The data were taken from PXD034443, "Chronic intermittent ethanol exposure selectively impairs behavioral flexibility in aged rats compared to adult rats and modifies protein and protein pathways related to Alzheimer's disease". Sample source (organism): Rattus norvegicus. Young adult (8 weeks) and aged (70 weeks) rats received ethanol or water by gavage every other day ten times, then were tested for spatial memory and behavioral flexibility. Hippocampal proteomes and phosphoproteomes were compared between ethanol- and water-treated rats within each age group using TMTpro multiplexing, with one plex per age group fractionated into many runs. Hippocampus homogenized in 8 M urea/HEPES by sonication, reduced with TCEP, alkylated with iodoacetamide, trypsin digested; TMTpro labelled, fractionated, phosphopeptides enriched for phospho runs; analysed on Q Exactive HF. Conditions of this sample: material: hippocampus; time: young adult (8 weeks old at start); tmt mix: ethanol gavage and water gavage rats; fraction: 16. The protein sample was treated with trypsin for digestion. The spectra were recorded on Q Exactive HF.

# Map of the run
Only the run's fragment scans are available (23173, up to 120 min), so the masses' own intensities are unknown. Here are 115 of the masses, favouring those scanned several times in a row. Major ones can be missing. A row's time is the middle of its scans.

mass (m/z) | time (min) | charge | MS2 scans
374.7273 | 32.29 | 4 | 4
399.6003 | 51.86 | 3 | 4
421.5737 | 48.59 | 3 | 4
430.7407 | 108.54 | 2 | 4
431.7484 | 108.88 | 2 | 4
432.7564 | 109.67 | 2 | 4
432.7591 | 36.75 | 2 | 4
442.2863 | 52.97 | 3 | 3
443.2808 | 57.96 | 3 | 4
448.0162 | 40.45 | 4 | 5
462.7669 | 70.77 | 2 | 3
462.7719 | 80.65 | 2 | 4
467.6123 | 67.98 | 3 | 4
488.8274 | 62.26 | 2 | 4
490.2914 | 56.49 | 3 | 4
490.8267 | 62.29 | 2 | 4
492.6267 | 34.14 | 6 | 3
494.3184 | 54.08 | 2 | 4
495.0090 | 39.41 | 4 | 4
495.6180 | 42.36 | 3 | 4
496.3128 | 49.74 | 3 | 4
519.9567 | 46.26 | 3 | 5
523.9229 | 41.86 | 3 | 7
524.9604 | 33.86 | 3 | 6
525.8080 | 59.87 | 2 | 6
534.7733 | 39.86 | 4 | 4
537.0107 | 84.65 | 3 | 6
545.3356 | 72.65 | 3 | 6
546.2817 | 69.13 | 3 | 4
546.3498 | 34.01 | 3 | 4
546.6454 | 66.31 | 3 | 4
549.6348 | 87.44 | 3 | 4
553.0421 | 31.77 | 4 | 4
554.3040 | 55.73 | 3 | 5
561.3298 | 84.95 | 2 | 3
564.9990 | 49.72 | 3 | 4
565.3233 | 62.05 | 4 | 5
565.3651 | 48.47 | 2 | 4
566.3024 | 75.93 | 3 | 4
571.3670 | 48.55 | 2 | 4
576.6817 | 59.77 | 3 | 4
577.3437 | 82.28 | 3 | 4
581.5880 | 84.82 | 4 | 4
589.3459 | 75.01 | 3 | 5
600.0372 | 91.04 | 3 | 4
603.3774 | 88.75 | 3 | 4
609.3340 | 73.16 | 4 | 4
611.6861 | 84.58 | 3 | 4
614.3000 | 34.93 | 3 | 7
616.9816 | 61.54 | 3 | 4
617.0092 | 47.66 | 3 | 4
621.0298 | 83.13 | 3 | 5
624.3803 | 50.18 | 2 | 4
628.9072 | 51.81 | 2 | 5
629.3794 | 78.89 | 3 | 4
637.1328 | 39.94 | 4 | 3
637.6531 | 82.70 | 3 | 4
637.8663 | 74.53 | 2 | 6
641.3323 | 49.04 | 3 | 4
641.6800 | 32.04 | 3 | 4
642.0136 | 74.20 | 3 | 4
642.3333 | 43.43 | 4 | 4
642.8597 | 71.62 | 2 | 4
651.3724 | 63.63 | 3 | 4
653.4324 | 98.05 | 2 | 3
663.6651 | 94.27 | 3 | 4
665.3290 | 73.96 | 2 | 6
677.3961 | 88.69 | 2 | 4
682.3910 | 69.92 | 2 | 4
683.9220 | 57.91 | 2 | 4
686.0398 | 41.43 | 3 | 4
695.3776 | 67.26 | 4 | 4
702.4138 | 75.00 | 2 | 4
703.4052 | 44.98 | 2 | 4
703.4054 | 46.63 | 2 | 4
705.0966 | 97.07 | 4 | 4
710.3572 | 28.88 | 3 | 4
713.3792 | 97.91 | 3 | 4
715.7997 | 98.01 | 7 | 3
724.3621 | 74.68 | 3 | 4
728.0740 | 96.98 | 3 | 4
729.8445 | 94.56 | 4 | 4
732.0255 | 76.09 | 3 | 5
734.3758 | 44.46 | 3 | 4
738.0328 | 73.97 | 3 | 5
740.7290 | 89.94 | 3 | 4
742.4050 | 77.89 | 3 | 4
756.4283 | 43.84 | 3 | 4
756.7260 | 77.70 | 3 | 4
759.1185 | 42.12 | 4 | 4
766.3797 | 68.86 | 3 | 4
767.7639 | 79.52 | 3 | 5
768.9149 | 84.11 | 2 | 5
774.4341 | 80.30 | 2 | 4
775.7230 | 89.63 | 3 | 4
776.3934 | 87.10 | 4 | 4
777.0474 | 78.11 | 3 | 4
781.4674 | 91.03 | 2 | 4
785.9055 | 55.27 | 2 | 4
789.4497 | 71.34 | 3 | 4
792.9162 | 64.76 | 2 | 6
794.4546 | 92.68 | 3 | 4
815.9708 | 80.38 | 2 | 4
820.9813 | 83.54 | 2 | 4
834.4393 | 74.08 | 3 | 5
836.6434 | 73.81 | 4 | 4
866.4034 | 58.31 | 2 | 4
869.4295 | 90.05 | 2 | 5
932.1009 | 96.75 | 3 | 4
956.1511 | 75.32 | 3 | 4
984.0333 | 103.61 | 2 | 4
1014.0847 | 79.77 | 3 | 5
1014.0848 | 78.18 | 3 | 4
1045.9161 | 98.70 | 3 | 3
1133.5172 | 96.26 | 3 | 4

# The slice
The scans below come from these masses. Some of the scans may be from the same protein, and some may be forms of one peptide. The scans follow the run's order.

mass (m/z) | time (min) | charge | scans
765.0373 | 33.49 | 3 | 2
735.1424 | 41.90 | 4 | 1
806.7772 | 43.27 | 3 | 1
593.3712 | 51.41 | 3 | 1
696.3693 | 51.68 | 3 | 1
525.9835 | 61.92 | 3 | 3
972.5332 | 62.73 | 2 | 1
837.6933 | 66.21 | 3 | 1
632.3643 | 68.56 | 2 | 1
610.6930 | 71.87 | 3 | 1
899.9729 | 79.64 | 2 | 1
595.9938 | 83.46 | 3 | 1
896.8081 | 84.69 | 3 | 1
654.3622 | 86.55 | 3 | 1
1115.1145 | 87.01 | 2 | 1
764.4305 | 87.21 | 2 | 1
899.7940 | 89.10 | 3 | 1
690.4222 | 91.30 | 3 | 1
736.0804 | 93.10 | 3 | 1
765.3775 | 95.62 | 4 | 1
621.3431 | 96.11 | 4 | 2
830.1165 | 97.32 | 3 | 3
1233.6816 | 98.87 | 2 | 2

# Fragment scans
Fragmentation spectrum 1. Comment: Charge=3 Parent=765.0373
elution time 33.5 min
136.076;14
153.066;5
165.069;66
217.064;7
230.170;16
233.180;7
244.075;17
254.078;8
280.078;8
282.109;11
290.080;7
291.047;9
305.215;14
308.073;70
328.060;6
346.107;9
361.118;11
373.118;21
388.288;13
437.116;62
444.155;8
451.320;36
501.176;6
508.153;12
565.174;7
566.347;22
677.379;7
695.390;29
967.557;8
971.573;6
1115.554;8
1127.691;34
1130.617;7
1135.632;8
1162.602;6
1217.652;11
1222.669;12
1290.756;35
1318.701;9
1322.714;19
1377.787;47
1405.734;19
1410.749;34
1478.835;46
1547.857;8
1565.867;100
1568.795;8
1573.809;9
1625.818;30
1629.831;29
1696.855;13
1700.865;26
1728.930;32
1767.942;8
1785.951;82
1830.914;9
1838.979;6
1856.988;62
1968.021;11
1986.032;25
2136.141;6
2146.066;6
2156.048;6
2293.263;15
Matches:
1. M(+15.99)C(+57.02)EAGYSTSYK(+304.21)EDK(+304.21) [99%]
Protein: Cathepsin B (Ctsb, P00787)
Annotated peaks: 136.08 (imm Y), 244.08 (b2-CH4SO), 280.08 (a2), 290.08 (internal-C(+57.02)E), 305.22 (cleaved tag), 308.07 (b2), 361.12 (internal-C(+57.02)EA), 373.12 (b3-CH4SO), 437.12 (b3), 444.16 (b4-CH4SO), 451.32 (y1), 501.18 (b5-CH4SO), 508.15 (b4), 565.17 (b5), 566.35 (y2), 677.38 (y3-H2O), 695.39 (y3), 1127.69 (y4), 1290.76 (y5), 1377.79 (y6), 1478.84 (y7), 1547.86 (y8-H2O), 1565.87 (y8), 1728.93 (y9), 1767.94 (y10-H2O), 1785.95 (y10), 1838.98 (y11-H2O), 1856.99 (y11), 1968.02 (y12-H2O), 1986.03 (y12), 2146.07 (y13)

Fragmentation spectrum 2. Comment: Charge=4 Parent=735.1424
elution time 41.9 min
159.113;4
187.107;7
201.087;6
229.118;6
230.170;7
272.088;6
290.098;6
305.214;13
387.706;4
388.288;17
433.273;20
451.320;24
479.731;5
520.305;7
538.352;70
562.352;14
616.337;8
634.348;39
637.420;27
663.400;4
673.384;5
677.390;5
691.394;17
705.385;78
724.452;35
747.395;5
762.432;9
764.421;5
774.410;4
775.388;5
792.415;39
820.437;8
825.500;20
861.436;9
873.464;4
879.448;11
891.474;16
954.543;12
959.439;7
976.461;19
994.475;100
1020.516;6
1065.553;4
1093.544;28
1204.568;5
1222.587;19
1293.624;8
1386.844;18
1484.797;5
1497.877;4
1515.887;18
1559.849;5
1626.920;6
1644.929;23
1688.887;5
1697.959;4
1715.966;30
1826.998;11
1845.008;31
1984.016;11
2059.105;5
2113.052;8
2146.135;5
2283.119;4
Matches:
1. (+304.21)-QSNASSDVEAEEK(+304.21)ETSVSK(+304.21) [99%]
Protein: PC4 and SFRS1-interacting protein (Psip1, Q812D1)
Annotated peaks: 159.11 (internal-SV-CO), 187.11 (internal-SV), 201.09 (internal-EA), 229.12 (internal-VE), 272.09 (internal-SSD-H2O), 290.10 (internal-SSD), 305.21 (cleaved tag), 433.27 (b1), 451.32 (y1), 520.31 (b2), 538.35 (y2), 562.35 (internal-EK(+304.21)), 616.34 (b3-H2O), 634.35 (b3), 637.42 (y3), 663.40 (internal-K(+304.21)ET), 673.38 (internal-EEK(+304.21)-H2O), 677.39 (a4), 691.39 (internal-EEK(+304.21)), 705.39 (b4), 724.45 (y4), 762.43 (internal-AEEK(+304.21)), 764.42 (a5), 774.41 (b5-H2O), 775.39 (b5-NH3), 792.42 (b5), 820.44 (internal-EEK(+304.21)E), 825.50 (y5), 861.44 (b6-H2O), 879.45 (b6), 954.54 (y6), 976.46 (b7-H2O), 994.48 (b7), 1065.55 (a8), 1093.54 (b8), 1204.57 (b9-H2O), 1222.59 (b9), 1293.62 (b10), 1386.84 (y7), 1497.88 (y8-H2O), 1515.89 (y8), 1626.92 (y9-H2O), 1644.93 (y9), 1697.96 (y10-H2O), 1715.97 (y10), 1827.00 (y11-H2O), 1845.01 (y11), 1984.02 (b13), 2059.11 (y13), 2113.05 (b14), 2146.14 (y14), 2283.12 (b16-H2O)

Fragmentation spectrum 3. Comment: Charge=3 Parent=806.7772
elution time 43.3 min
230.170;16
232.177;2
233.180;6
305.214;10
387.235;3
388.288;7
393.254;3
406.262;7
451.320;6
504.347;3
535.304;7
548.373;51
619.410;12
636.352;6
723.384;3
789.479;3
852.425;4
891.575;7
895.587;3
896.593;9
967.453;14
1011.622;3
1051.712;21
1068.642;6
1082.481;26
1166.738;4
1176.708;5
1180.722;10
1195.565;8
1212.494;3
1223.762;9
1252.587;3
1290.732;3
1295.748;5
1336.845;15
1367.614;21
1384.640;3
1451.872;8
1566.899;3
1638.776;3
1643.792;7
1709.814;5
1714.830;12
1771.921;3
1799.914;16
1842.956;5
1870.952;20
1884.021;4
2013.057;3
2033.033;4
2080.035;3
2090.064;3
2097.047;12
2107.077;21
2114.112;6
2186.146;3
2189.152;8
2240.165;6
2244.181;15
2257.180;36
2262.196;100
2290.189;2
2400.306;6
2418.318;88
Matches:
1. (+304.21)-TETSEDDLGDK(+304.21)APK(+304.21) [99%]
Protein: Receptor expression-enhancing protein (Reep2, A0A0G2K1L5)
Annotated peaks: 305.21 (cleaved tag), 406.26 (b1), 451.32 (y1), 535.30 (b2), 548.37 (y2), 619.41 (y3), 636.35 (b3), 723.38 (b4), 852.43 (b5), 967.45 (b6), 1051.71 (y4), 1082.48 (b7), 1166.74 (y5), 1195.57 (b8), 1223.76 (y6), 1252.59 (b9), 1336.85 (y7), 1367.61 (b10), 1451.87 (y8), 1566.90 (y9), 1771.92 (a11), 1799.91 (b11), 1842.96 (a12), 1870.95 (b12), 1884.02 (y12), 2013.06 (y13), 2418.32 (p)

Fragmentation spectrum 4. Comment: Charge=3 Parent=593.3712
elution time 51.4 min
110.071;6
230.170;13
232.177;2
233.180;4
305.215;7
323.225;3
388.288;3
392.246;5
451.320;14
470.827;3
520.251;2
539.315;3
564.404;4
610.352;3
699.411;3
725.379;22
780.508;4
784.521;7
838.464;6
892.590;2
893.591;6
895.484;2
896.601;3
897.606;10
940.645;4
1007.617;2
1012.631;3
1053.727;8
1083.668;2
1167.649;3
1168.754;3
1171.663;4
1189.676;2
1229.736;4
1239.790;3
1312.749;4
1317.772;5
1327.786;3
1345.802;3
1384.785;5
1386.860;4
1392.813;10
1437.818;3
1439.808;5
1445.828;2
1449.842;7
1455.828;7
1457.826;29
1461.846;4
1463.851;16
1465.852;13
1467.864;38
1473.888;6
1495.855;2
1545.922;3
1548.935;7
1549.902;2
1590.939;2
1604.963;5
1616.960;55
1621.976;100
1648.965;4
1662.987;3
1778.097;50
Matches:
1. (+304.21)-SFADIGK(+304.21)K(+304.21) [90%]
Protein: Sodium-driven chloride bicarbonate exchanger (Slc4a10, Q80ZA5) (or a close relative)
Annotated peaks: 305.22 (cleaved tag), 392.25 (b1), 451.32 (y1), 470.83 (y3 2+), 539.32 (b2), 610.35 (b3), 725.38 (b4), 838.46 (b5), 895.48 (b6), 940.65 (y3), 1053.73 (y4), 1168.75 (y5), 1239.79 (y6), 1327.79 (b7), 1386.86 (y7), 1778.10 (p)

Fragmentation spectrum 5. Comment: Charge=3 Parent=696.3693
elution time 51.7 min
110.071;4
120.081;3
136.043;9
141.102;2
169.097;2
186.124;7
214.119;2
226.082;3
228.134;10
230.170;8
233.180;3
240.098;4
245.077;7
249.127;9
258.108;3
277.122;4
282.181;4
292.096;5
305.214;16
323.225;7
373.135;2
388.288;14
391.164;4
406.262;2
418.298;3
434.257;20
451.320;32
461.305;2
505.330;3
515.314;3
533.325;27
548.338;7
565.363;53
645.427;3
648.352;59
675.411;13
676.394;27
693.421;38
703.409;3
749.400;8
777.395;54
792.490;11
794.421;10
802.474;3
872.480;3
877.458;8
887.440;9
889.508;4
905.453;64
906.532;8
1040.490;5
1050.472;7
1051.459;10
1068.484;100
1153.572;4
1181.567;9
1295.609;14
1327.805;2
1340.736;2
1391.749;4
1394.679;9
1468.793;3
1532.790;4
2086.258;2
Matches:
1. (+304.21)-EVDEQM(+31.99)LNVQNK(+304.21) [90%]
Protein: Tubulin beta-2B chain (Tubb2b, Q3KRE8) (or a close relative)
Annotated peaks: 186.12 (internal-NV-CO), 214.12 (internal-NV), 228.13 (internal-LN), 240.10 (internal-EQ-H2O), 245.08 (internal-DE), 249.13 (internal-M(+31.99)L-CO), 258.11 (internal-EQ), 277.12 (internal-M(+31.99)L), 292.10 (internal-QM(+31.99)), 305.21 (cleaved tag), 373.14 (internal-DEQ), 391.16 (internal-M(+31.99)LN), 406.26 (a1), 434.26 (b1), 451.32 (y1), 505.33 (a2), 515.31 (b2-H2O), 533.33 (b2), 548.34 (y2-NH3), 565.36 (y2), 648.35 (b3), 675.41 (y3-H2O), 676.39 (y3-NH3), 693.42 (y3), 749.40 (a4), 777.40 (b4), 792.49 (y4), 877.46 (a5), 887.44 (b5-H2O), 889.51 (y5-NH3), 905.45 (b5), 906.53 (y5), 1040.49 (a6), 1050.47 (b6-H2O), 1051.46 (b6-NH3), 1068.48 (b6), 1153.57 (a7), 1181.57 (b7), 1295.61 (b8), 1394.68 (b9)

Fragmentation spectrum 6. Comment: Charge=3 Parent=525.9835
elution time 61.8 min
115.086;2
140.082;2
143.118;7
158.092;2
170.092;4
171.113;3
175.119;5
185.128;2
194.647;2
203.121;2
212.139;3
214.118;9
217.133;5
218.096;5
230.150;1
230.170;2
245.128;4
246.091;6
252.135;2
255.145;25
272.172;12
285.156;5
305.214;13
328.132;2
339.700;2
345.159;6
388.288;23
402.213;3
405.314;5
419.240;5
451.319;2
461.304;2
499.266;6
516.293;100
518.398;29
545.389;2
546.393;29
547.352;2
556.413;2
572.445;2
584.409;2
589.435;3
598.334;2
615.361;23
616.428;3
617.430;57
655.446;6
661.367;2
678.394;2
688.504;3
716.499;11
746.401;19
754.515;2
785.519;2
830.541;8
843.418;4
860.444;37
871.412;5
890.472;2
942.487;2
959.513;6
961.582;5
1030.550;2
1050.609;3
Matches:
1. K(+304.21)LAVNMVPFPR [85%]
2. (+304.21)-KLAVNMVPFPR [15%]
Too few site-determining ions to place the modification firmly.
Protein: Tubulin beta-2B chain (Tubb2b, Q3KRE8) (or a close relative)
Annotated peaks (first sequence): 143.12 (internal-AV-CO), 158.09 (y1-NH3), 171.11 (internal-AV), 175.12 (y1), 185.13 (internal-LA), 214.12 (internal-VN), 217.13 (internal-PF-CO), 218.10 (internal-NM-CO), 245.13 (internal-PF), 246.09 (internal-NM), 255.15 (y2-NH3), 272.17 (y2), 285.16 (internal-AVN), 305.21 (cleaved tag), 345.16 (internal-VNM), 402.21 (y3-NH3), 405.31 (a1), 419.24 (y3), 499.27 (y4-NH3), 516.29 (y4), 518.40 (a2), 546.39 (b2), 589.44 (a3), 598.33 (y5-NH3), 615.36 (y5), 617.43 (b3), 688.50 (a4), 716.50 (b4), 746.40 (y6), 830.54 (b5), 843.42 (y7-NH3), 860.44 (y7), 942.49 (y8-NH3), 959.51 (y8), 961.58 (b6), 1030.55 (y9)

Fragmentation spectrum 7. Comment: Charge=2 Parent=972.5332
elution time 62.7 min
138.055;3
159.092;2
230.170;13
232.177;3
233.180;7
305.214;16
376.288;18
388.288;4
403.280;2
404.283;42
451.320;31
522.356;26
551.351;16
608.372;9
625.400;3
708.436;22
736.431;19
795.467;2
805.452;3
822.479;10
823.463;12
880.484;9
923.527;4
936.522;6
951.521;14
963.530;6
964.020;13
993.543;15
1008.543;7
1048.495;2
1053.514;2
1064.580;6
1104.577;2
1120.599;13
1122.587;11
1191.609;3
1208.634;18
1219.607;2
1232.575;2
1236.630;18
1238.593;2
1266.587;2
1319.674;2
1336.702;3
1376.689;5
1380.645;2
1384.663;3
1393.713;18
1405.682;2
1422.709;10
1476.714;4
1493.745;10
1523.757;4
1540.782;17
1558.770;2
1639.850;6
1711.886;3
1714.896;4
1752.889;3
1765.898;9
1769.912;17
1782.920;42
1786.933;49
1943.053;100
Matches:
1. (+304.21)-VFGQSGAGNNWAK(+304.21) [99%]
Protein: Tubulin beta-2B chain (Tubb2b, Q3KRE8) (or a close relative)
Annotated peaks: 159.09 (imm W), 305.21 (cleaved tag), 376.29 (a1), 404.28 (b1), 451.32 (y1), 522.36 (y2), 551.35 (b2), 608.37 (b3), 708.44 (y3), 736.43 (b4), 795.47 (a5), 805.45 (b5-H2O), 822.48 (y4), 823.46 (b5), 880.48 (b6), 923.53 (a7), 936.52 (y5), 951.52 (b7), 963.53 (p-H2O 2+), 964.02 (p-NH3 2+), 993.54 (y6), 1008.54 (b8), 1064.58 (y7), 1104.58 (b9-H2O), 1122.59 (b9), 1191.61 (y9-NH3), 1208.63 (y9), 1219.61 (b10-NH3), 1236.63 (b10), 1319.67 (y10-NH3), 1336.70 (y10), 1376.69 (y11-NH3), 1393.71 (y11), 1405.68 (b11-NH3), 1422.71 (b11), 1476.71 (b12-NH3), 1493.75 (b12), 1523.76 (y12-NH3), 1540.78 (y12)

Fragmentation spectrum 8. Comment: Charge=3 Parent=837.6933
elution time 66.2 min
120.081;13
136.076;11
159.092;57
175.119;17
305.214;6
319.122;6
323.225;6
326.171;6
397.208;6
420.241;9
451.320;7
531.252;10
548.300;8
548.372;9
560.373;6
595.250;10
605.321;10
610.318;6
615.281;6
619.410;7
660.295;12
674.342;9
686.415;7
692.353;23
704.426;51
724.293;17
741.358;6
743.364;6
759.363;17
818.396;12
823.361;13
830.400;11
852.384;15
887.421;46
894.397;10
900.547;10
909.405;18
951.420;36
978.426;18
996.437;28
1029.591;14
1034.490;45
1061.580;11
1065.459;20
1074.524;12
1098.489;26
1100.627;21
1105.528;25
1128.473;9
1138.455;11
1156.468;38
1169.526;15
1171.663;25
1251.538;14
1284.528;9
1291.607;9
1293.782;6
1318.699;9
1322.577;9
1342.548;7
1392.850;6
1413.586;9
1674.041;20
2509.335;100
Matches:
1. (+304.21)-DQGSC(+57.02)GSC(+57.02)WAFGAVEAM(+15.99)SDR [99%]
Protein: Cathepsin B (Ctsb, P00787)
Annotated peaks: 120.08 (imm F), 159.09 (imm W), 175.12 (y1), 305.21 (cleaved tag), 420.24 (b1), 531.25 (y5-CH4SO), 548.30 (b2), 595.25 (y5), 605.32 (b3), 660.30 (y6-CH4SO), 674.34 (b4-H2O), 692.35 (b4), 724.29 (y6), 759.36 (y7-CH4SO), 823.36 (y7), 830.40 (y8-CH4SO), 852.38 (b5), 887.42 (y9-CH4SO), 894.40 (y8), 909.41 (b6), 951.42 (y9), 978.43 (b7-H2O), 996.44 (b7), 1034.49 (y10-CH4SO), 1098.49 (y10), 1105.53 (y11-CH4SO), 1128.47 (a8), 1138.46 (b8-H2O), 1156.47 (b8), 1169.53 (y11), 1291.61 (y12-CH4SO), 1342.55 (b9), 1413.59 (b10)

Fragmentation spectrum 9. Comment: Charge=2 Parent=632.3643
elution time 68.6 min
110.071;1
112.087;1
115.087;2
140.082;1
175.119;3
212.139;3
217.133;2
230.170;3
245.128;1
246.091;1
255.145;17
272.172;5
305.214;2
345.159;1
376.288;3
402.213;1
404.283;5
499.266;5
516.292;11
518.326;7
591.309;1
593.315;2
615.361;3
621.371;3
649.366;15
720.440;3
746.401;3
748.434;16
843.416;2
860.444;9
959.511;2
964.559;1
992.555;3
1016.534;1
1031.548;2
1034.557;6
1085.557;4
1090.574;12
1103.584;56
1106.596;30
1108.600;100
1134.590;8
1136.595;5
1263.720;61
Relative to scan 6, the neutral mass is about 312.21 Da lighter. Recurring here: scan 6's y1, y2, y4, y5, y6 and y7. Moved by the same mass: scan 6's b4 to 404.28 (b1 here), b5 to 518.33 (b2 here), b6 to 649.37 (b3 here).
Matches:
1. (+304.21)-VNMVPFPR [99%]
Protein: Tubulin beta-2B chain (Tubb2b, Q3KRE8) (or a close relative)
Annotated peaks: 112.09 (imm R-NH3), 175.12 (y1), 255.15 (y2-NH3), 272.17 (y2), 305.21 (cleaved tag), 345.16 (internal-NMV), 376.29 (a1), 402.21 (y3-NH3), 404.28 (b1), 499.27 (y4-NH3), 516.29 (y4), 518.33 (b2), 615.36 (y5), 621.37 (a3), 649.37 (b3), 720.44 (a4), 746.40 (y6), 748.43 (b4), 843.42 (y7-NH3), 860.44 (y7), 964.56 (a6), 992.56 (b6), 1263.72 (p)

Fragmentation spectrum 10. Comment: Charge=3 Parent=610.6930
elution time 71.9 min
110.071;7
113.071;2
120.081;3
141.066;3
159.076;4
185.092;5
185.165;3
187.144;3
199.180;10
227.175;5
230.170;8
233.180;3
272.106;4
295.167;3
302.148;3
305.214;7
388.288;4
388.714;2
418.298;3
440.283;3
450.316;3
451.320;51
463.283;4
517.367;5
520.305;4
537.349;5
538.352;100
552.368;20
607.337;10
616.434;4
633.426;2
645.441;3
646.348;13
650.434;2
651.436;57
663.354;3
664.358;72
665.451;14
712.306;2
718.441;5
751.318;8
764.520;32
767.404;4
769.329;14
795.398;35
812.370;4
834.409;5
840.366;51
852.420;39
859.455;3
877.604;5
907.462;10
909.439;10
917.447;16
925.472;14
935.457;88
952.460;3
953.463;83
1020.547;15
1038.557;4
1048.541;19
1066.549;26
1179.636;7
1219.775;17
Matches:
1. (+304.21)-GTGSGMGTLLISK(+304.21) [99%]
Protein: Tubulin beta-2B chain (Tubb2b, Q3KRE8) (or a close relative)
Annotated peaks: 141.07 (internal-TG-H2O), 159.08 (internal-TG), 199.18 (internal-LL-CO), 227.18 (internal-LL), 305.21 (cleaved tag), 451.32 (y1), 463.28 (b2), 520.31 (b3), 538.35 (y2), 607.34 (b4), 633.43 (y3-H2O), 646.35 (b5-H2O), 651.44 (y3), 664.36 (b5), 764.52 (y4), 767.40 (a6), 795.40 (b6), 834.41 (b7-H2O), 852.42 (b7), 877.60 (y5), 925.47 (a8), 935.46 (b8-H2O), 953.46 (b8), 1038.56 (a9), 1048.54 (b9-H2O), 1066.55 (b9), 1179.64 (b10)

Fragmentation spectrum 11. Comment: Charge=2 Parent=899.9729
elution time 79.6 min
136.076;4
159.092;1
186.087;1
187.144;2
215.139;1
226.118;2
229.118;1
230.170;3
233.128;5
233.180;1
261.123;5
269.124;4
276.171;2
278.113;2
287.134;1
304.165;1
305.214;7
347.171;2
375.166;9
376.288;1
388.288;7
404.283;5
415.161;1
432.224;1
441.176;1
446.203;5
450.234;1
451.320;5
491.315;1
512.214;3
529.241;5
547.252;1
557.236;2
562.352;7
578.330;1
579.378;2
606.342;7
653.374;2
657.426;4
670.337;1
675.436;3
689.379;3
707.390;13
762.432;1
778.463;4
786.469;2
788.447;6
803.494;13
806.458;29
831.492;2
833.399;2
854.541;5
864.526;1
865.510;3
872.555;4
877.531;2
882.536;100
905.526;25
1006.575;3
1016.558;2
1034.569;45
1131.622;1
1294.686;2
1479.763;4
Matches:
1. (+304.21)-VSDTVVEPYNATLS [99%]
Protein: Tubulin beta-2B chain (Tubb2b, Q3KRE8) (or a close relative)
Annotated peaks: 136.08 (imm Y), 269.12 (internal-NAT-H2O), 287.13 (internal-NAT), 305.21 (cleaved tag), 375.17 (internal-PYN), 376.29 (a1), 404.28 (b1), 446.20 (internal-PYNA), 491.32 (b2), 547.25 (internal-PYNAT), 606.34 (b3), 689.38 (b4-H2O), 707.39 (b4), 778.46 (a5), 788.45 (b5-H2O), 806.46 (b5), 877.53 (a6), 905.53 (b6), 1006.58 (a7), 1016.56 (b7-H2O), 1034.57 (b7), 1131.62 (b8), 1294.69 (b9), 1479.76 (b11)

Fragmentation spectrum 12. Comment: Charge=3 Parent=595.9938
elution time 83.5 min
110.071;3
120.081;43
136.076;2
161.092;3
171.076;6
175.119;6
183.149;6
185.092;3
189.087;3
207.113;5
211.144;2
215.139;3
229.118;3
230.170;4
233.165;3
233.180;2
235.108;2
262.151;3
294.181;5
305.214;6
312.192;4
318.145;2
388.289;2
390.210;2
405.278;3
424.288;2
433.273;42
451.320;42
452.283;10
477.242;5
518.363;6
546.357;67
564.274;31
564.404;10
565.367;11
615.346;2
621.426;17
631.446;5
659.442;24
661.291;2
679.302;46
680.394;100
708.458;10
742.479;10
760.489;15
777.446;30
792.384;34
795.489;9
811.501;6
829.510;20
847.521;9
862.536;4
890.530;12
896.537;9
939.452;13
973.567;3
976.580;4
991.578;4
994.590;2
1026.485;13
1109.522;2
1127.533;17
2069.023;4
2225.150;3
Matches:
1. (+304.21)-QLITSFLDSSQSR [99%]
Protein: Reelin (Reln, P58751)
Annotated peaks: 120.08 (imm F), 161.09 (internal-TS-CO), 171.08 (internal-TS-H2O), 175.12 (y1), 189.09 (internal-TS), 207.11 (internal-SF-CO), 215.14 (internal-IT), 229.12 (internal-LD), 235.11 (internal-SF), 262.15 (y2), 305.21 (cleaved tag), 390.21 (y3), 405.28 (a1), 433.27 (b1), 477.24 (y4), 518.36 (a2), 546.36 (b2), 564.27 (y5), 631.45 (a3), 659.44 (b3), 661.29 (y6-H2O), 679.30 (y6), 742.48 (b4-H2O), 760.49 (b4), 792.38 (y7), 829.51 (b5-H2O), 847.52 (b5), 939.45 (y8), 976.58 (b6-H2O), 994.59 (b6), 1026.49 (y9), 1109.52 (y10-H2O), 1127.53 (y10)

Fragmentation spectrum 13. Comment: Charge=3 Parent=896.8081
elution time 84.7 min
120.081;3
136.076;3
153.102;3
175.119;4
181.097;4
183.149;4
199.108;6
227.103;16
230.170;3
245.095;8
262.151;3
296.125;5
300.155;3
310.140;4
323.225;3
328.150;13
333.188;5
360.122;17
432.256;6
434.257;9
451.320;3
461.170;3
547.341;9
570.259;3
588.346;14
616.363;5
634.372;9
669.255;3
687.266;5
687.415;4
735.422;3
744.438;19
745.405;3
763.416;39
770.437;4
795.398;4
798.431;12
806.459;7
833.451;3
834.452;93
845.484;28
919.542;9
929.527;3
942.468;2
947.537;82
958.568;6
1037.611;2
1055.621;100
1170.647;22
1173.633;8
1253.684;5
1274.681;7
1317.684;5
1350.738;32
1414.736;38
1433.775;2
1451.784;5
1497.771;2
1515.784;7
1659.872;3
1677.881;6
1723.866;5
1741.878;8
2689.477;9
Matches:
1. (+304.21)-ELSEALPETPM(+15.99)DPITGVGVVASR [99%]
Protein: Multivesicular body subunit 12B (Mvb12b, A0ABK0L6V2)
Annotated peaks: 175.12 (y1), 181.10 (internal-TP-H2O), 199.11 (internal-TP), 227.10 (internal-PE), 245.10 (internal-PM(+15.99)), 262.15 (y2), 310.14 (internal-PET-H2O), 328.15 (internal-PET), 333.19 (y3), 360.12 (internal-PM(+15.99)D), 432.26 (y4), 434.26 (b1), 461.17 (internal-TPM(+15.99)D), 547.34 (b2), 570.26 (internal-PM(+15.99)DPI), 588.35 (y6), 616.36 (b3-H2O), 634.37 (b3), 687.27 (internal-PETPM(+15.99)D), 687.42 (y7), 735.42 (a4), 744.44 (y8), 745.41 (b4-H2O), 763.42 (b4), 806.46 (a5), 834.45 (b5), 845.48 (y9), 919.54 (a6), 929.53 (b6-H2O), 947.54 (b6), 958.57 (y10), 1037.61 (y11-H2O), 1055.62 (y11), 1170.65 (y12), 1173.63 (b8), 1253.68 (y13-CH4SO), 1274.68 (b9), 1317.68 (y13), 1350.74 (y14-CH4SO), 1414.74 (y14), 1451.78 (y15-CH4SO), 1497.77 (y15-H2O), 1515.78 (y15), 1677.88 (y17-CH4SO), 1723.87 (y17-H2O), 1741.88 (y17)

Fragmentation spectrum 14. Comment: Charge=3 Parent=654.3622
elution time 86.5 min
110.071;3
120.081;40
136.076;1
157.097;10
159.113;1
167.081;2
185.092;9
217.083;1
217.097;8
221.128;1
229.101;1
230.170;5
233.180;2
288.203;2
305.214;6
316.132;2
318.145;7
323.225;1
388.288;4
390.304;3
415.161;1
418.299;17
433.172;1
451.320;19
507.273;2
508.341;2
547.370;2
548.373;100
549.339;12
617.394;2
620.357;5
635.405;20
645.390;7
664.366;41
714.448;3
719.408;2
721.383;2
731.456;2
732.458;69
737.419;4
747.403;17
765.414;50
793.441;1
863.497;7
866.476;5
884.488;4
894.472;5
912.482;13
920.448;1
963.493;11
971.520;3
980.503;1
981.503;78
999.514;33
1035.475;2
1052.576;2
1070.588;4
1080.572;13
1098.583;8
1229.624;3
Matches:
1. (+304.21)-IMN(+0.98)TFSVMPSPK(+304.21) [99%]
Protein: Tubulin beta-2B chain (Tubb2b, Q3KRE8) (or a close relative)
Annotated peaks: 120.08 (imm F), 157.10 (internal-PS-CO), 167.08 (internal-PS-H2O), 185.09 (internal-PS), 217.08 (internal-N(+0.98)T), 229.10 (internal-MP), 305.21 (cleaved tag), 316.13 (internal-MPS), 390.30 (a1), 418.30 (b1), 451.32 (y1), 548.37 (y2), 549.34 (b2), 617.39 (y3-H2O), 635.41 (y3), 664.37 (b3), 714.45 (y4-H2O), 732.46 (y4), 737.42 (a4), 747.40 (b4-H2O), 765.41 (b4), 863.50 (y5), 884.49 (a5), 894.47 (b5-H2O), 912.48 (b5), 971.52 (a6), 981.50 (b6-H2O), 999.51 (b6), 1070.59 (a7), 1080.57 (b7-H2O), 1098.58 (b7), 1229.62 (b8)

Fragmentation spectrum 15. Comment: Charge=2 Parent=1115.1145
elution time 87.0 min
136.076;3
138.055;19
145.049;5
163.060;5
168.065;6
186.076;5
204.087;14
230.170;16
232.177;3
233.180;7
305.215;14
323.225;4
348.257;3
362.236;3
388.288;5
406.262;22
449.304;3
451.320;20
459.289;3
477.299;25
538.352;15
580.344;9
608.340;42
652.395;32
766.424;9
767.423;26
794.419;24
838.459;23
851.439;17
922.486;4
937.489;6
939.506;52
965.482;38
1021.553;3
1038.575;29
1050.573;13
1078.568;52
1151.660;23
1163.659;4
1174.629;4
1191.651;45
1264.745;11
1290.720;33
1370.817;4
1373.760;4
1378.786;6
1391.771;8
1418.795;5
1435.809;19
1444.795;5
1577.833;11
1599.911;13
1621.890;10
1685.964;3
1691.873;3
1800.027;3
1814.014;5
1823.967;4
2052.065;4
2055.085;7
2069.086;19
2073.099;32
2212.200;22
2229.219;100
Matches:
1. (+304.21)-TAMWGNLLVTADNSK(+304.21) [99%]
Protein: Sodium-driven chloride bicarbonate exchanger (Slc4a10, Q80ZA5)
Annotated peaks: 305.22 (cleaved tag), 406.26 (b1), 449.30 (a2), 451.32 (y1), 459.29 (b2-H2O), 477.30 (b2), 538.35 (y2), 580.34 (a3), 608.34 (b3), 652.40 (y3), 766.42 (a4), 767.42 (y4), 794.42 (b4), 838.46 (y5), 851.44 (b5), 922.49 (y6-NH3), 937.49 (a6), 939.51 (y6), 965.48 (b6), 1021.55 (y7-NH3), 1038.58 (y7), 1050.57 (a7), 1078.57 (b7), 1151.66 (y8), 1163.66 (a8), 1174.63 (b8-NH3), 1191.65 (b8), 1264.75 (y9), 1290.72 (b9), 1373.76 (b10-H2O), 1378.79 (y10), 1391.77 (b10), 1435.81 (y11), 1444.80 (b11-H2O), 1577.83 (b12), 1621.89 (y12), 1691.87 (b13), 1823.97 (y14), 2229.22 (p)

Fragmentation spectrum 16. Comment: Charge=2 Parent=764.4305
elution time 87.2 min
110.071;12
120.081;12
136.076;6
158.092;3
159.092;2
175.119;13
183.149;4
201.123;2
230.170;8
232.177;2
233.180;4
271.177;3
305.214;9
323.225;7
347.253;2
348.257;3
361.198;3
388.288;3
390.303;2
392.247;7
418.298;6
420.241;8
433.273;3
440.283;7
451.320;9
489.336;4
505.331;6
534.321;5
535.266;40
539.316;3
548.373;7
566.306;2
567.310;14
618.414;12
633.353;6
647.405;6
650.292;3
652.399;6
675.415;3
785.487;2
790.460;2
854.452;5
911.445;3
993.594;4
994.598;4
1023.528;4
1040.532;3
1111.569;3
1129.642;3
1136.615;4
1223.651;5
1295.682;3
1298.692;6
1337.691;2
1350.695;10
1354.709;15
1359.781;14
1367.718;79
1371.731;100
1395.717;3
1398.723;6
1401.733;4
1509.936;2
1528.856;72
Matches:
1. (+304.21)-SLLFLDSC(+57.02)LR [99%]
Protein: Queuine tRNA-ribosyltransferase accessory subunit 2 (Qtrt2, A0A1W2Q6P4)
Annotated peaks: 120.08 (imm F), 158.09 (y1-NH3), 175.12 (y1), 271.18 (y2-NH3), 305.21 (cleaved tag), 392.25 (b1), 505.33 (b2), 535.27 (y4), 618.41 (b3), 650.29 (y5), 993.59 (b6), 1023.53 (y8), 1136.62 (y9)

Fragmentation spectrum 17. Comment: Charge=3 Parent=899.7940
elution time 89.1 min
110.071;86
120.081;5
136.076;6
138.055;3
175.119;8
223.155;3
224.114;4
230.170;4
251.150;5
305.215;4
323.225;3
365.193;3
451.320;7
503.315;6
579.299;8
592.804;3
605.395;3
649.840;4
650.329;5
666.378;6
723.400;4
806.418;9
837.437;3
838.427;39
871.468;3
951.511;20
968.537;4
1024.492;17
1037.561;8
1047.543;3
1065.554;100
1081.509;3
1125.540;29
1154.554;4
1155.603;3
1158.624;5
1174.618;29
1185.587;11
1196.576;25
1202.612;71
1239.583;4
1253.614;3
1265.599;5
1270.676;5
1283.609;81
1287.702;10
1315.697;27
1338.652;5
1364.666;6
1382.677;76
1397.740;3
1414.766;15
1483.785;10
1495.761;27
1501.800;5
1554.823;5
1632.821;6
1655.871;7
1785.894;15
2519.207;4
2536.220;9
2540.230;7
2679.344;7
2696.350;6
Matches:
1. (+304.21)-PTYGDLNHLVSATMSGVTTC(+57.02)LR [99%]
Protein: Tubulin beta-2B chain (Tubb2b, Q3KRE8) (or a close relative)
Annotated peaks: 110.07 (imm H), 136.08 (imm Y), 175.12 (y1), 223.16 (internal-HL-CO), 251.15 (internal-HL), 305.22 (cleaved tag), 365.19 (internal-LNH), 503.32 (b2), 592.80 (b8-H2O 2+), 649.84 (b9-NH3 2+), 650.33 (y5), 666.38 (b3), 723.40 (b4), 806.42 (y7), 838.43 (b5), 951.51 (b6), 1024.49 (y9), 1037.56 (a7), 1047.54 (b7-H2O), 1065.55 (b7), 1125.54 (y10), 1174.62 (a8), 1185.59 (b8-NH3), 1196.58 (y11), 1202.61 (b8), 1253.61 (b21-NH3 2+), 1265.60 (y12-H2O), 1283.61 (y12), 1287.70 (a9), 1315.70 (b9), 1364.67 (y13-H2O), 1382.68 (y13), 1397.74 (b10-NH3), 1414.77 (b10), 1483.79 (b11-H2O), 1495.76 (y14), 1501.80 (b11), 1554.82 (b12-H2O), 1632.82 (y15), 1655.87 (b13-H2O)

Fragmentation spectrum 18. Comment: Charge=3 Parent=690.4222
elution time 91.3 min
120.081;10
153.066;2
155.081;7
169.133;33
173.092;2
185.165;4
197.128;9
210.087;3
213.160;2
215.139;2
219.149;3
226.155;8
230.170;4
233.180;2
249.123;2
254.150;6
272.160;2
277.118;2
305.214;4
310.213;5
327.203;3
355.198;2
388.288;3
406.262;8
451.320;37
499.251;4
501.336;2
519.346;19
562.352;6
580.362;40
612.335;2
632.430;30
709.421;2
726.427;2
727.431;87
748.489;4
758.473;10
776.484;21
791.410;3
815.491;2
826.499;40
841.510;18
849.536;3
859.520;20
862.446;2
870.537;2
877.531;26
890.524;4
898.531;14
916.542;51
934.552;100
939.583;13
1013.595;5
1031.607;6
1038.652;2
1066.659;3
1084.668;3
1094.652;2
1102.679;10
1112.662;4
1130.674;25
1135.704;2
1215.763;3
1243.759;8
Matches:
1. (+304.21)-TILGSTGPVLVFEK(+304.21) [99%]
Protein: Sodium-driven chloride bicarbonate exchanger (Slc4a10, Q80ZA5) (or a close relative)
Annotated peaks: 120.08 (imm F), 155.08 (internal-GP), 169.13 (internal-PV-CO), 185.17 (internal-VL-CO), 197.13 (internal-PV), 213.16 (internal-VL), 249.12 (internal-FE-CO), 254.15 (internal-GPV), 277.12 (internal-FE), 305.21 (cleaved tag), 310.21 (internal-PVL), 355.20 (internal-TGPV), 406.26 (b1), 451.32 (y1), 501.34 (b2-H2O), 519.35 (b2), 562.35 (y2-H2O), 580.36 (y2), 632.43 (b3), 709.42 (y3-H2O), 727.43 (y3), 748.49 (a5), 758.47 (b5-H2O), 776.48 (b5), 826.50 (y4), 849.54 (a6), 859.52 (b6-H2O), 877.53 (b6), 916.54 (b7-H2O), 934.55 (b7), 939.58 (y5), 1013.60 (b8-H2O), 1031.61 (b8), 1038.65 (y6), 1102.68 (a9), 1112.66 (b9-H2O), 1130.67 (b9), 1135.70 (y7), 1215.76 (a10), 1243.76 (b10)

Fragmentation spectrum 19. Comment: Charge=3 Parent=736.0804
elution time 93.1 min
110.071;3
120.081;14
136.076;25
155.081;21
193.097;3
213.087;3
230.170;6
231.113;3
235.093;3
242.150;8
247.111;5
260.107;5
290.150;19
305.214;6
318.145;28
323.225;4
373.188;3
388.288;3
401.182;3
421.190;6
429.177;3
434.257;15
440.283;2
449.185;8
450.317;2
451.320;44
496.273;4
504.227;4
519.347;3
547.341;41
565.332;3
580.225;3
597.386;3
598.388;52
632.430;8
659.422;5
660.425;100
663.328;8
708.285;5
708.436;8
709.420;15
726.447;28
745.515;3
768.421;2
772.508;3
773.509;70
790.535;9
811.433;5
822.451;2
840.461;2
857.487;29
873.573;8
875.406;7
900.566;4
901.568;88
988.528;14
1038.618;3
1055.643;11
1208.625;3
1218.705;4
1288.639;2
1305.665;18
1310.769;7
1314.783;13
Matches:
1. (+304.21)-ELIIQPGYMMQFK(+304.21) [99%]
Protein: Reelin (Reln, P58751)
Annotated peaks: 120.08 (imm F), 136.08 (imm Y), 155.08 (internal-PG), 242.15 (internal-IQ), 260.11 (internal-MQ), 305.21 (cleaved tag), 318.15 (internal-PGY), 434.26 (b1), 449.19 (internal-PGYM), 451.32 (y1), 519.35 (a2), 547.34 (b2), 580.23 (internal-PGYMM), 598.39 (y2), 632.43 (a3), 660.43 (b3), 708.29 (internal-PGYMMQ), 708.44 (y3-H2O), 709.42 (y3-NH3), 726.45 (y3), 745.52 (a4), 773.51 (b4), 840.46 (y4-NH3), 857.49 (y4), 873.57 (a5), 901.57 (b5), 988.53 (y5), 1038.62 (b7-NH3), 1055.64 (b7), 1218.71 (b8), 1288.64 (y8-NH3), 1305.67 (y8)

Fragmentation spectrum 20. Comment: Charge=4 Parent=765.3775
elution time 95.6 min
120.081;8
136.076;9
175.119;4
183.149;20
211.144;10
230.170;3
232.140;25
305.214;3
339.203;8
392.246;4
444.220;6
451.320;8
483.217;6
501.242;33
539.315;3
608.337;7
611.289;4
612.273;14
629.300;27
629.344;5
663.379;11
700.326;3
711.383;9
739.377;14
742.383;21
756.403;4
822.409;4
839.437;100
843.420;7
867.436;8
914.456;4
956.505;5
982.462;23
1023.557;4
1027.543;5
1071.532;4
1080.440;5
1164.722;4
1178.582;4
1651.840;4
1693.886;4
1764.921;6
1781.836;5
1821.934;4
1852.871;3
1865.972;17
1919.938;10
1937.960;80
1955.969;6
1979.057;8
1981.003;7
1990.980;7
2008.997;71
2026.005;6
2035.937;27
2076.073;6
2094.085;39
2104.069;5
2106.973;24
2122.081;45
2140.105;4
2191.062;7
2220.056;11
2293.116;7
Matches:
1. (+304.21)-SFS(+79.97)MQDLTLIRDEDALPLQGPDGR [98%]
Protein: Receptor expression-enhancing protein (Reep2, A0A0G2K1L5)
Annotated peaks: 120.08 (imm F), 175.12 (y1), 183.15 (internal-LP-CO), 211.14 (internal-LP), 232.14 (y2), 305.21 (cleaved tag), 339.20 (internal-PLQ), 392.25 (b1), 444.22 (y4), 501.24 (y5), 539.32 (b2), 608.34 (b3-H3PO4), 611.29 (y6-H2O), 612.27 (y6-NH3), 629.30 (y6), 739.38 (b4-H3PO4), 742.38 (y7), 822.41 (y8-NH3), 839.44 (y8), 867.44 (b5-H3PO4), 982.46 (b6-H3PO4), 1023.56 (y10), 1080.44 (b6), 1651.84 (y15), 1693.89 (b12-H3PO4), 1764.92 (y16), 1865.97 (y17), 1937.96 (b14-H3PO4), 1979.06 (y18), 2009.00 (b15-H3PO4), 2035.94 (b14), 2076.07 (y19-H2O), 2094.09 (y19), 2106.97 (b15), 2122.08 (b16-H3PO4), 2220.06 (b16)

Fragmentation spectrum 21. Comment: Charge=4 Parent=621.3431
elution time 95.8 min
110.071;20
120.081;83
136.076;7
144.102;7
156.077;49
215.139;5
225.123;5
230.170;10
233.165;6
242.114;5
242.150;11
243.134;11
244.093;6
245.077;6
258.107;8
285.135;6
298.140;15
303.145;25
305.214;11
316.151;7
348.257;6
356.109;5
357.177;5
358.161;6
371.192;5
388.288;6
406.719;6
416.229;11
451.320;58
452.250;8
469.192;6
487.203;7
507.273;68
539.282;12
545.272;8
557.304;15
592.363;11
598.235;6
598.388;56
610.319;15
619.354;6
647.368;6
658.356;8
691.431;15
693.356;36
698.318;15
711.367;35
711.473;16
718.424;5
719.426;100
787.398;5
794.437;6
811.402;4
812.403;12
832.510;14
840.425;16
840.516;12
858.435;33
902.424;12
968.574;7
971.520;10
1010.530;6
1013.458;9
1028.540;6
Matches:
1. (+304.21)-M(+15.99)SATFIGNSTAIQELFK(+304.21) [80%]
2. (+304.21)-MSSTFIGNSTAIQELFK(+304.21) [10%]
3. (+304.21)-M(+15.99)ASTFIGNSTAIQELFK(+304.21) [10%]
The fragments do not clearly separate these candidates.
Protein: Tubulin beta-2B chain (Tubb2b, Q3KRE8) (or a close relative), if the peptide is right
Annotated peaks (first sequence): 120.08 (imm F), 215.14 (internal-EL-CO), 225.12 (internal-EL-H2O), 242.15 (internal-IQ), 243.13 (internal-EL), 258.11 (internal-QE), 305.21 (cleaved tag), 371.19 (internal-IQE), 451.32 (y1), 452.25 (b1), 539.28 (b2), 598.39 (y2), 610.32 (b3), 647.37 (b4-CH4SO), 693.36 (b4-H2O), 711.37 (b4), 711.47 (y3), 794.44 (b5-CH4SO), 840.43 (b5-H2O), 840.52 (y4), 858.44 (b5), 968.57 (y5), 971.52 (b6), 1010.53 (b7-H2O), 1028.54 (b7)

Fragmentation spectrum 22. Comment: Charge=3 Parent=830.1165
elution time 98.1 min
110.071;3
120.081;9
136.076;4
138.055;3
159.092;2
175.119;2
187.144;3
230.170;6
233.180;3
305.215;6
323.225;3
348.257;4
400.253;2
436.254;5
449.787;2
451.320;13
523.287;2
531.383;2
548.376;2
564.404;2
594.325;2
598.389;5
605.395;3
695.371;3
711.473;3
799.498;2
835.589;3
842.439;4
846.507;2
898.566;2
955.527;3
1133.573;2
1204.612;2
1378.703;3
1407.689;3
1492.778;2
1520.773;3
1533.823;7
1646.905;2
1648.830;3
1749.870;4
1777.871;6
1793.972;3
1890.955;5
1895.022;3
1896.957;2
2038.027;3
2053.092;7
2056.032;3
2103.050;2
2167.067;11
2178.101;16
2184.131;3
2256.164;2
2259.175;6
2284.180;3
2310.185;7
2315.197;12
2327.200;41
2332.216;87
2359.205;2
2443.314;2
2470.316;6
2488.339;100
Matches: no reliable match

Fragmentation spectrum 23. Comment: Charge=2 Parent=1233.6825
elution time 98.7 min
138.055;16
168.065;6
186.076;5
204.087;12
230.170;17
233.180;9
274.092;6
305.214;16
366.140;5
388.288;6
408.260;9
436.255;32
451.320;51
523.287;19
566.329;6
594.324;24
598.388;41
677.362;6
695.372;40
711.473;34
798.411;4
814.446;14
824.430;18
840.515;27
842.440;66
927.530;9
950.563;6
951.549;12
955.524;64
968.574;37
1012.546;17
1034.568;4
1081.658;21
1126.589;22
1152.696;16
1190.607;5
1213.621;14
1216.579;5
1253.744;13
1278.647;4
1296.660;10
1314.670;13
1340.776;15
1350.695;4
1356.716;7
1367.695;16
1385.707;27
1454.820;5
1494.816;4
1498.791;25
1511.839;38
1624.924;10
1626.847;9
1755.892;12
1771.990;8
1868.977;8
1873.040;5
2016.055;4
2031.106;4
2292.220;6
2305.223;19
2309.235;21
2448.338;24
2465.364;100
Matches:
1. (+304.21)-MSATFIGNSTAIQELFK(+304.21) [98%]
Protein: Tubulin beta-2B chain (Tubb2b, Q3KRE8) (or a close relative)
Annotated peaks: 305.21 (cleaved tag), 408.26 (a1), 436.26 (b1), 451.32 (y1), 523.29 (b2), 566.33 (a3), 594.32 (b3), 598.39 (y2), 677.36 (b4-H2O), 695.37 (b4), 711.47 (y3), 814.45 (a5), 824.43 (b5-H2O), 840.52 (y4), 842.44 (b5), 927.53 (a6), 950.56 (y5-H2O), 951.55 (y5-NH3), 955.52 (b6), 968.57 (y5), 1012.55 (b7), 1081.66 (y6), 1126.59 (b8), 1152.70 (y7), 1213.62 (b9), 1253.74 (y8), 1296.66 (b10-H2O), 1314.67 (b10), 1340.78 (y9), 1367.70 (b11-H2O), 1385.71 (b11), 1454.82 (y10), 1494.82 (y11-NH3), 1498.79 (b12), 1511.84 (y11), 1624.92 (y12), 1626.85 (b13), 1755.89 (b14), 1771.99 (y13), 1868.98 (b15), 1873.04 (y14), 2016.06 (b16), 2031.11 (y16)

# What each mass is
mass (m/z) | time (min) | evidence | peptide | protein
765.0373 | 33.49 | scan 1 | M(+15.99)C(+57.02)EAGYSTSYK(+304.21)EDK(+304.21) | Ctsb
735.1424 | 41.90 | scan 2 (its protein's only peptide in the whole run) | (+304.21)-QSNASSDVEAEEK(+304.21)ETSVSK(+304.21) | Psip1 (rests on one peptide)
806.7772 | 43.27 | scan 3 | (+304.21)-TETSEDDLGDK(+304.21)APK(+304.21) | Reep2
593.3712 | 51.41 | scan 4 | (+304.21)-SFADIGK(+304.21)K(+304.21) | Slc4a10 (or a close relative)
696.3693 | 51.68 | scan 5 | (+304.21)-EVDEQM(+31.99)LNVQNK(+304.21) | Tubb2b (or a close relative)
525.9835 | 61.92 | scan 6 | K(+304.21)LAVNMVPFPR (site uncertain) | Tubb2b (or a close relative)
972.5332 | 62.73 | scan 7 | (+304.21)-VFGQSGAGNNWAK(+304.21) | Tubb2b (or a close relative)
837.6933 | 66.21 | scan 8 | (+304.21)-DQGSC(+57.02)GSC(+57.02)WAFGAVEAM(+15.99)SDR | Ctsb
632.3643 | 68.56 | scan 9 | (+304.21)-VNMVPFPR | Tubb2b (or a close relative)
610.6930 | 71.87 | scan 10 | (+304.21)-GTGSGMGTLLISK(+304.21) | Tubb2b (or a close relative)
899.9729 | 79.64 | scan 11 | (+304.21)-VSDTVVEPYNATLS | Tubb2b (or a close relative)
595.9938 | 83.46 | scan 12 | (+304.21)-QLITSFLDSSQSR | Reln
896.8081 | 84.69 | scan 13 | (+304.21)-ELSEALPETPM(+15.99)DPITGVGVVASR | Mvb12b
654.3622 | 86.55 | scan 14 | (+304.21)-IMN(+0.98)TFSVMPSPK(+304.21) | Tubb2b (or a close relative)
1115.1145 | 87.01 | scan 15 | (+304.21)-TAMWGNLLVTADNSK(+304.21) | Slc4a10
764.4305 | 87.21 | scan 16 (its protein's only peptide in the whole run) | (+304.21)-SLLFLDSC(+57.02)LR | Qtrt2 (rests on one peptide)
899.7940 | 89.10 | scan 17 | (+304.21)-PTYGDLNHLVSATMSGVTTC(+57.02)LR | Tubb2b (or a close relative)
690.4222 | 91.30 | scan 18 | (+304.21)-TILGSTGPVLVFEK(+304.21) | Slc4a10 (or a close relative)
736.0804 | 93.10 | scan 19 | (+304.21)-ELIIQPGYMMQFK(+304.21) | Reln
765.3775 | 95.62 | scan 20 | (+304.21)-SFS(+79.97)MQDLTLIRDEDALPLQGPDGR | Reep2
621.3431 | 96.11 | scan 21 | (+304.21)-M(+15.99)SATFIGNSTAIQELFK(+304.21) (uncertain) | Tubb2b (or a close relative), if the peptide is right
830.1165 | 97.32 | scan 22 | unassigned | -
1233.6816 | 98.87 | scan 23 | (+304.21)-MSATFIGNSTAIQELFK(+304.21) | Tubb2b (or a close relative)

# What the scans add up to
- Scans 1 and 8: 2 peptides of Cathepsin B (Ctsb, P00787). These scans cover residues 101-120 and 210-223 of its 339 residues.
- Scans 3 and 20: 2 peptides of Receptor expression-enhancing protein (Reep2, A0A0G2K1L5). These scans cover residues 157-180 and 214-227 of its 261 residues.
- Scans 4, 15 and 18: 3 peptides of Sodium-driven chloride bicarbonate exchanger (Slc4a10, Q80ZA5). These scans cover residues 238-245, 563-576 and 1090-1104 of its 1117 residues. 2 of the peptides could also come from a close relative.
- Scans 5, 6, 7, 9, 10, 11, 14, 17 and 23: 9 peptides of Tubulin beta-2B chain (Tubb2b, Q3KRE8). These scans cover residues 91-103, 142-154, 163-188, 220-241, 252-262, 325-336 and 363-379 of its 445 residues. Each could also come from a close relative. Scan 21 may belong here too.
- Scans 12 and 19: 2 peptides of Reelin (Reln, P58751). These scans cover residues 758-770 and 3113-3125 of its 3462 residues.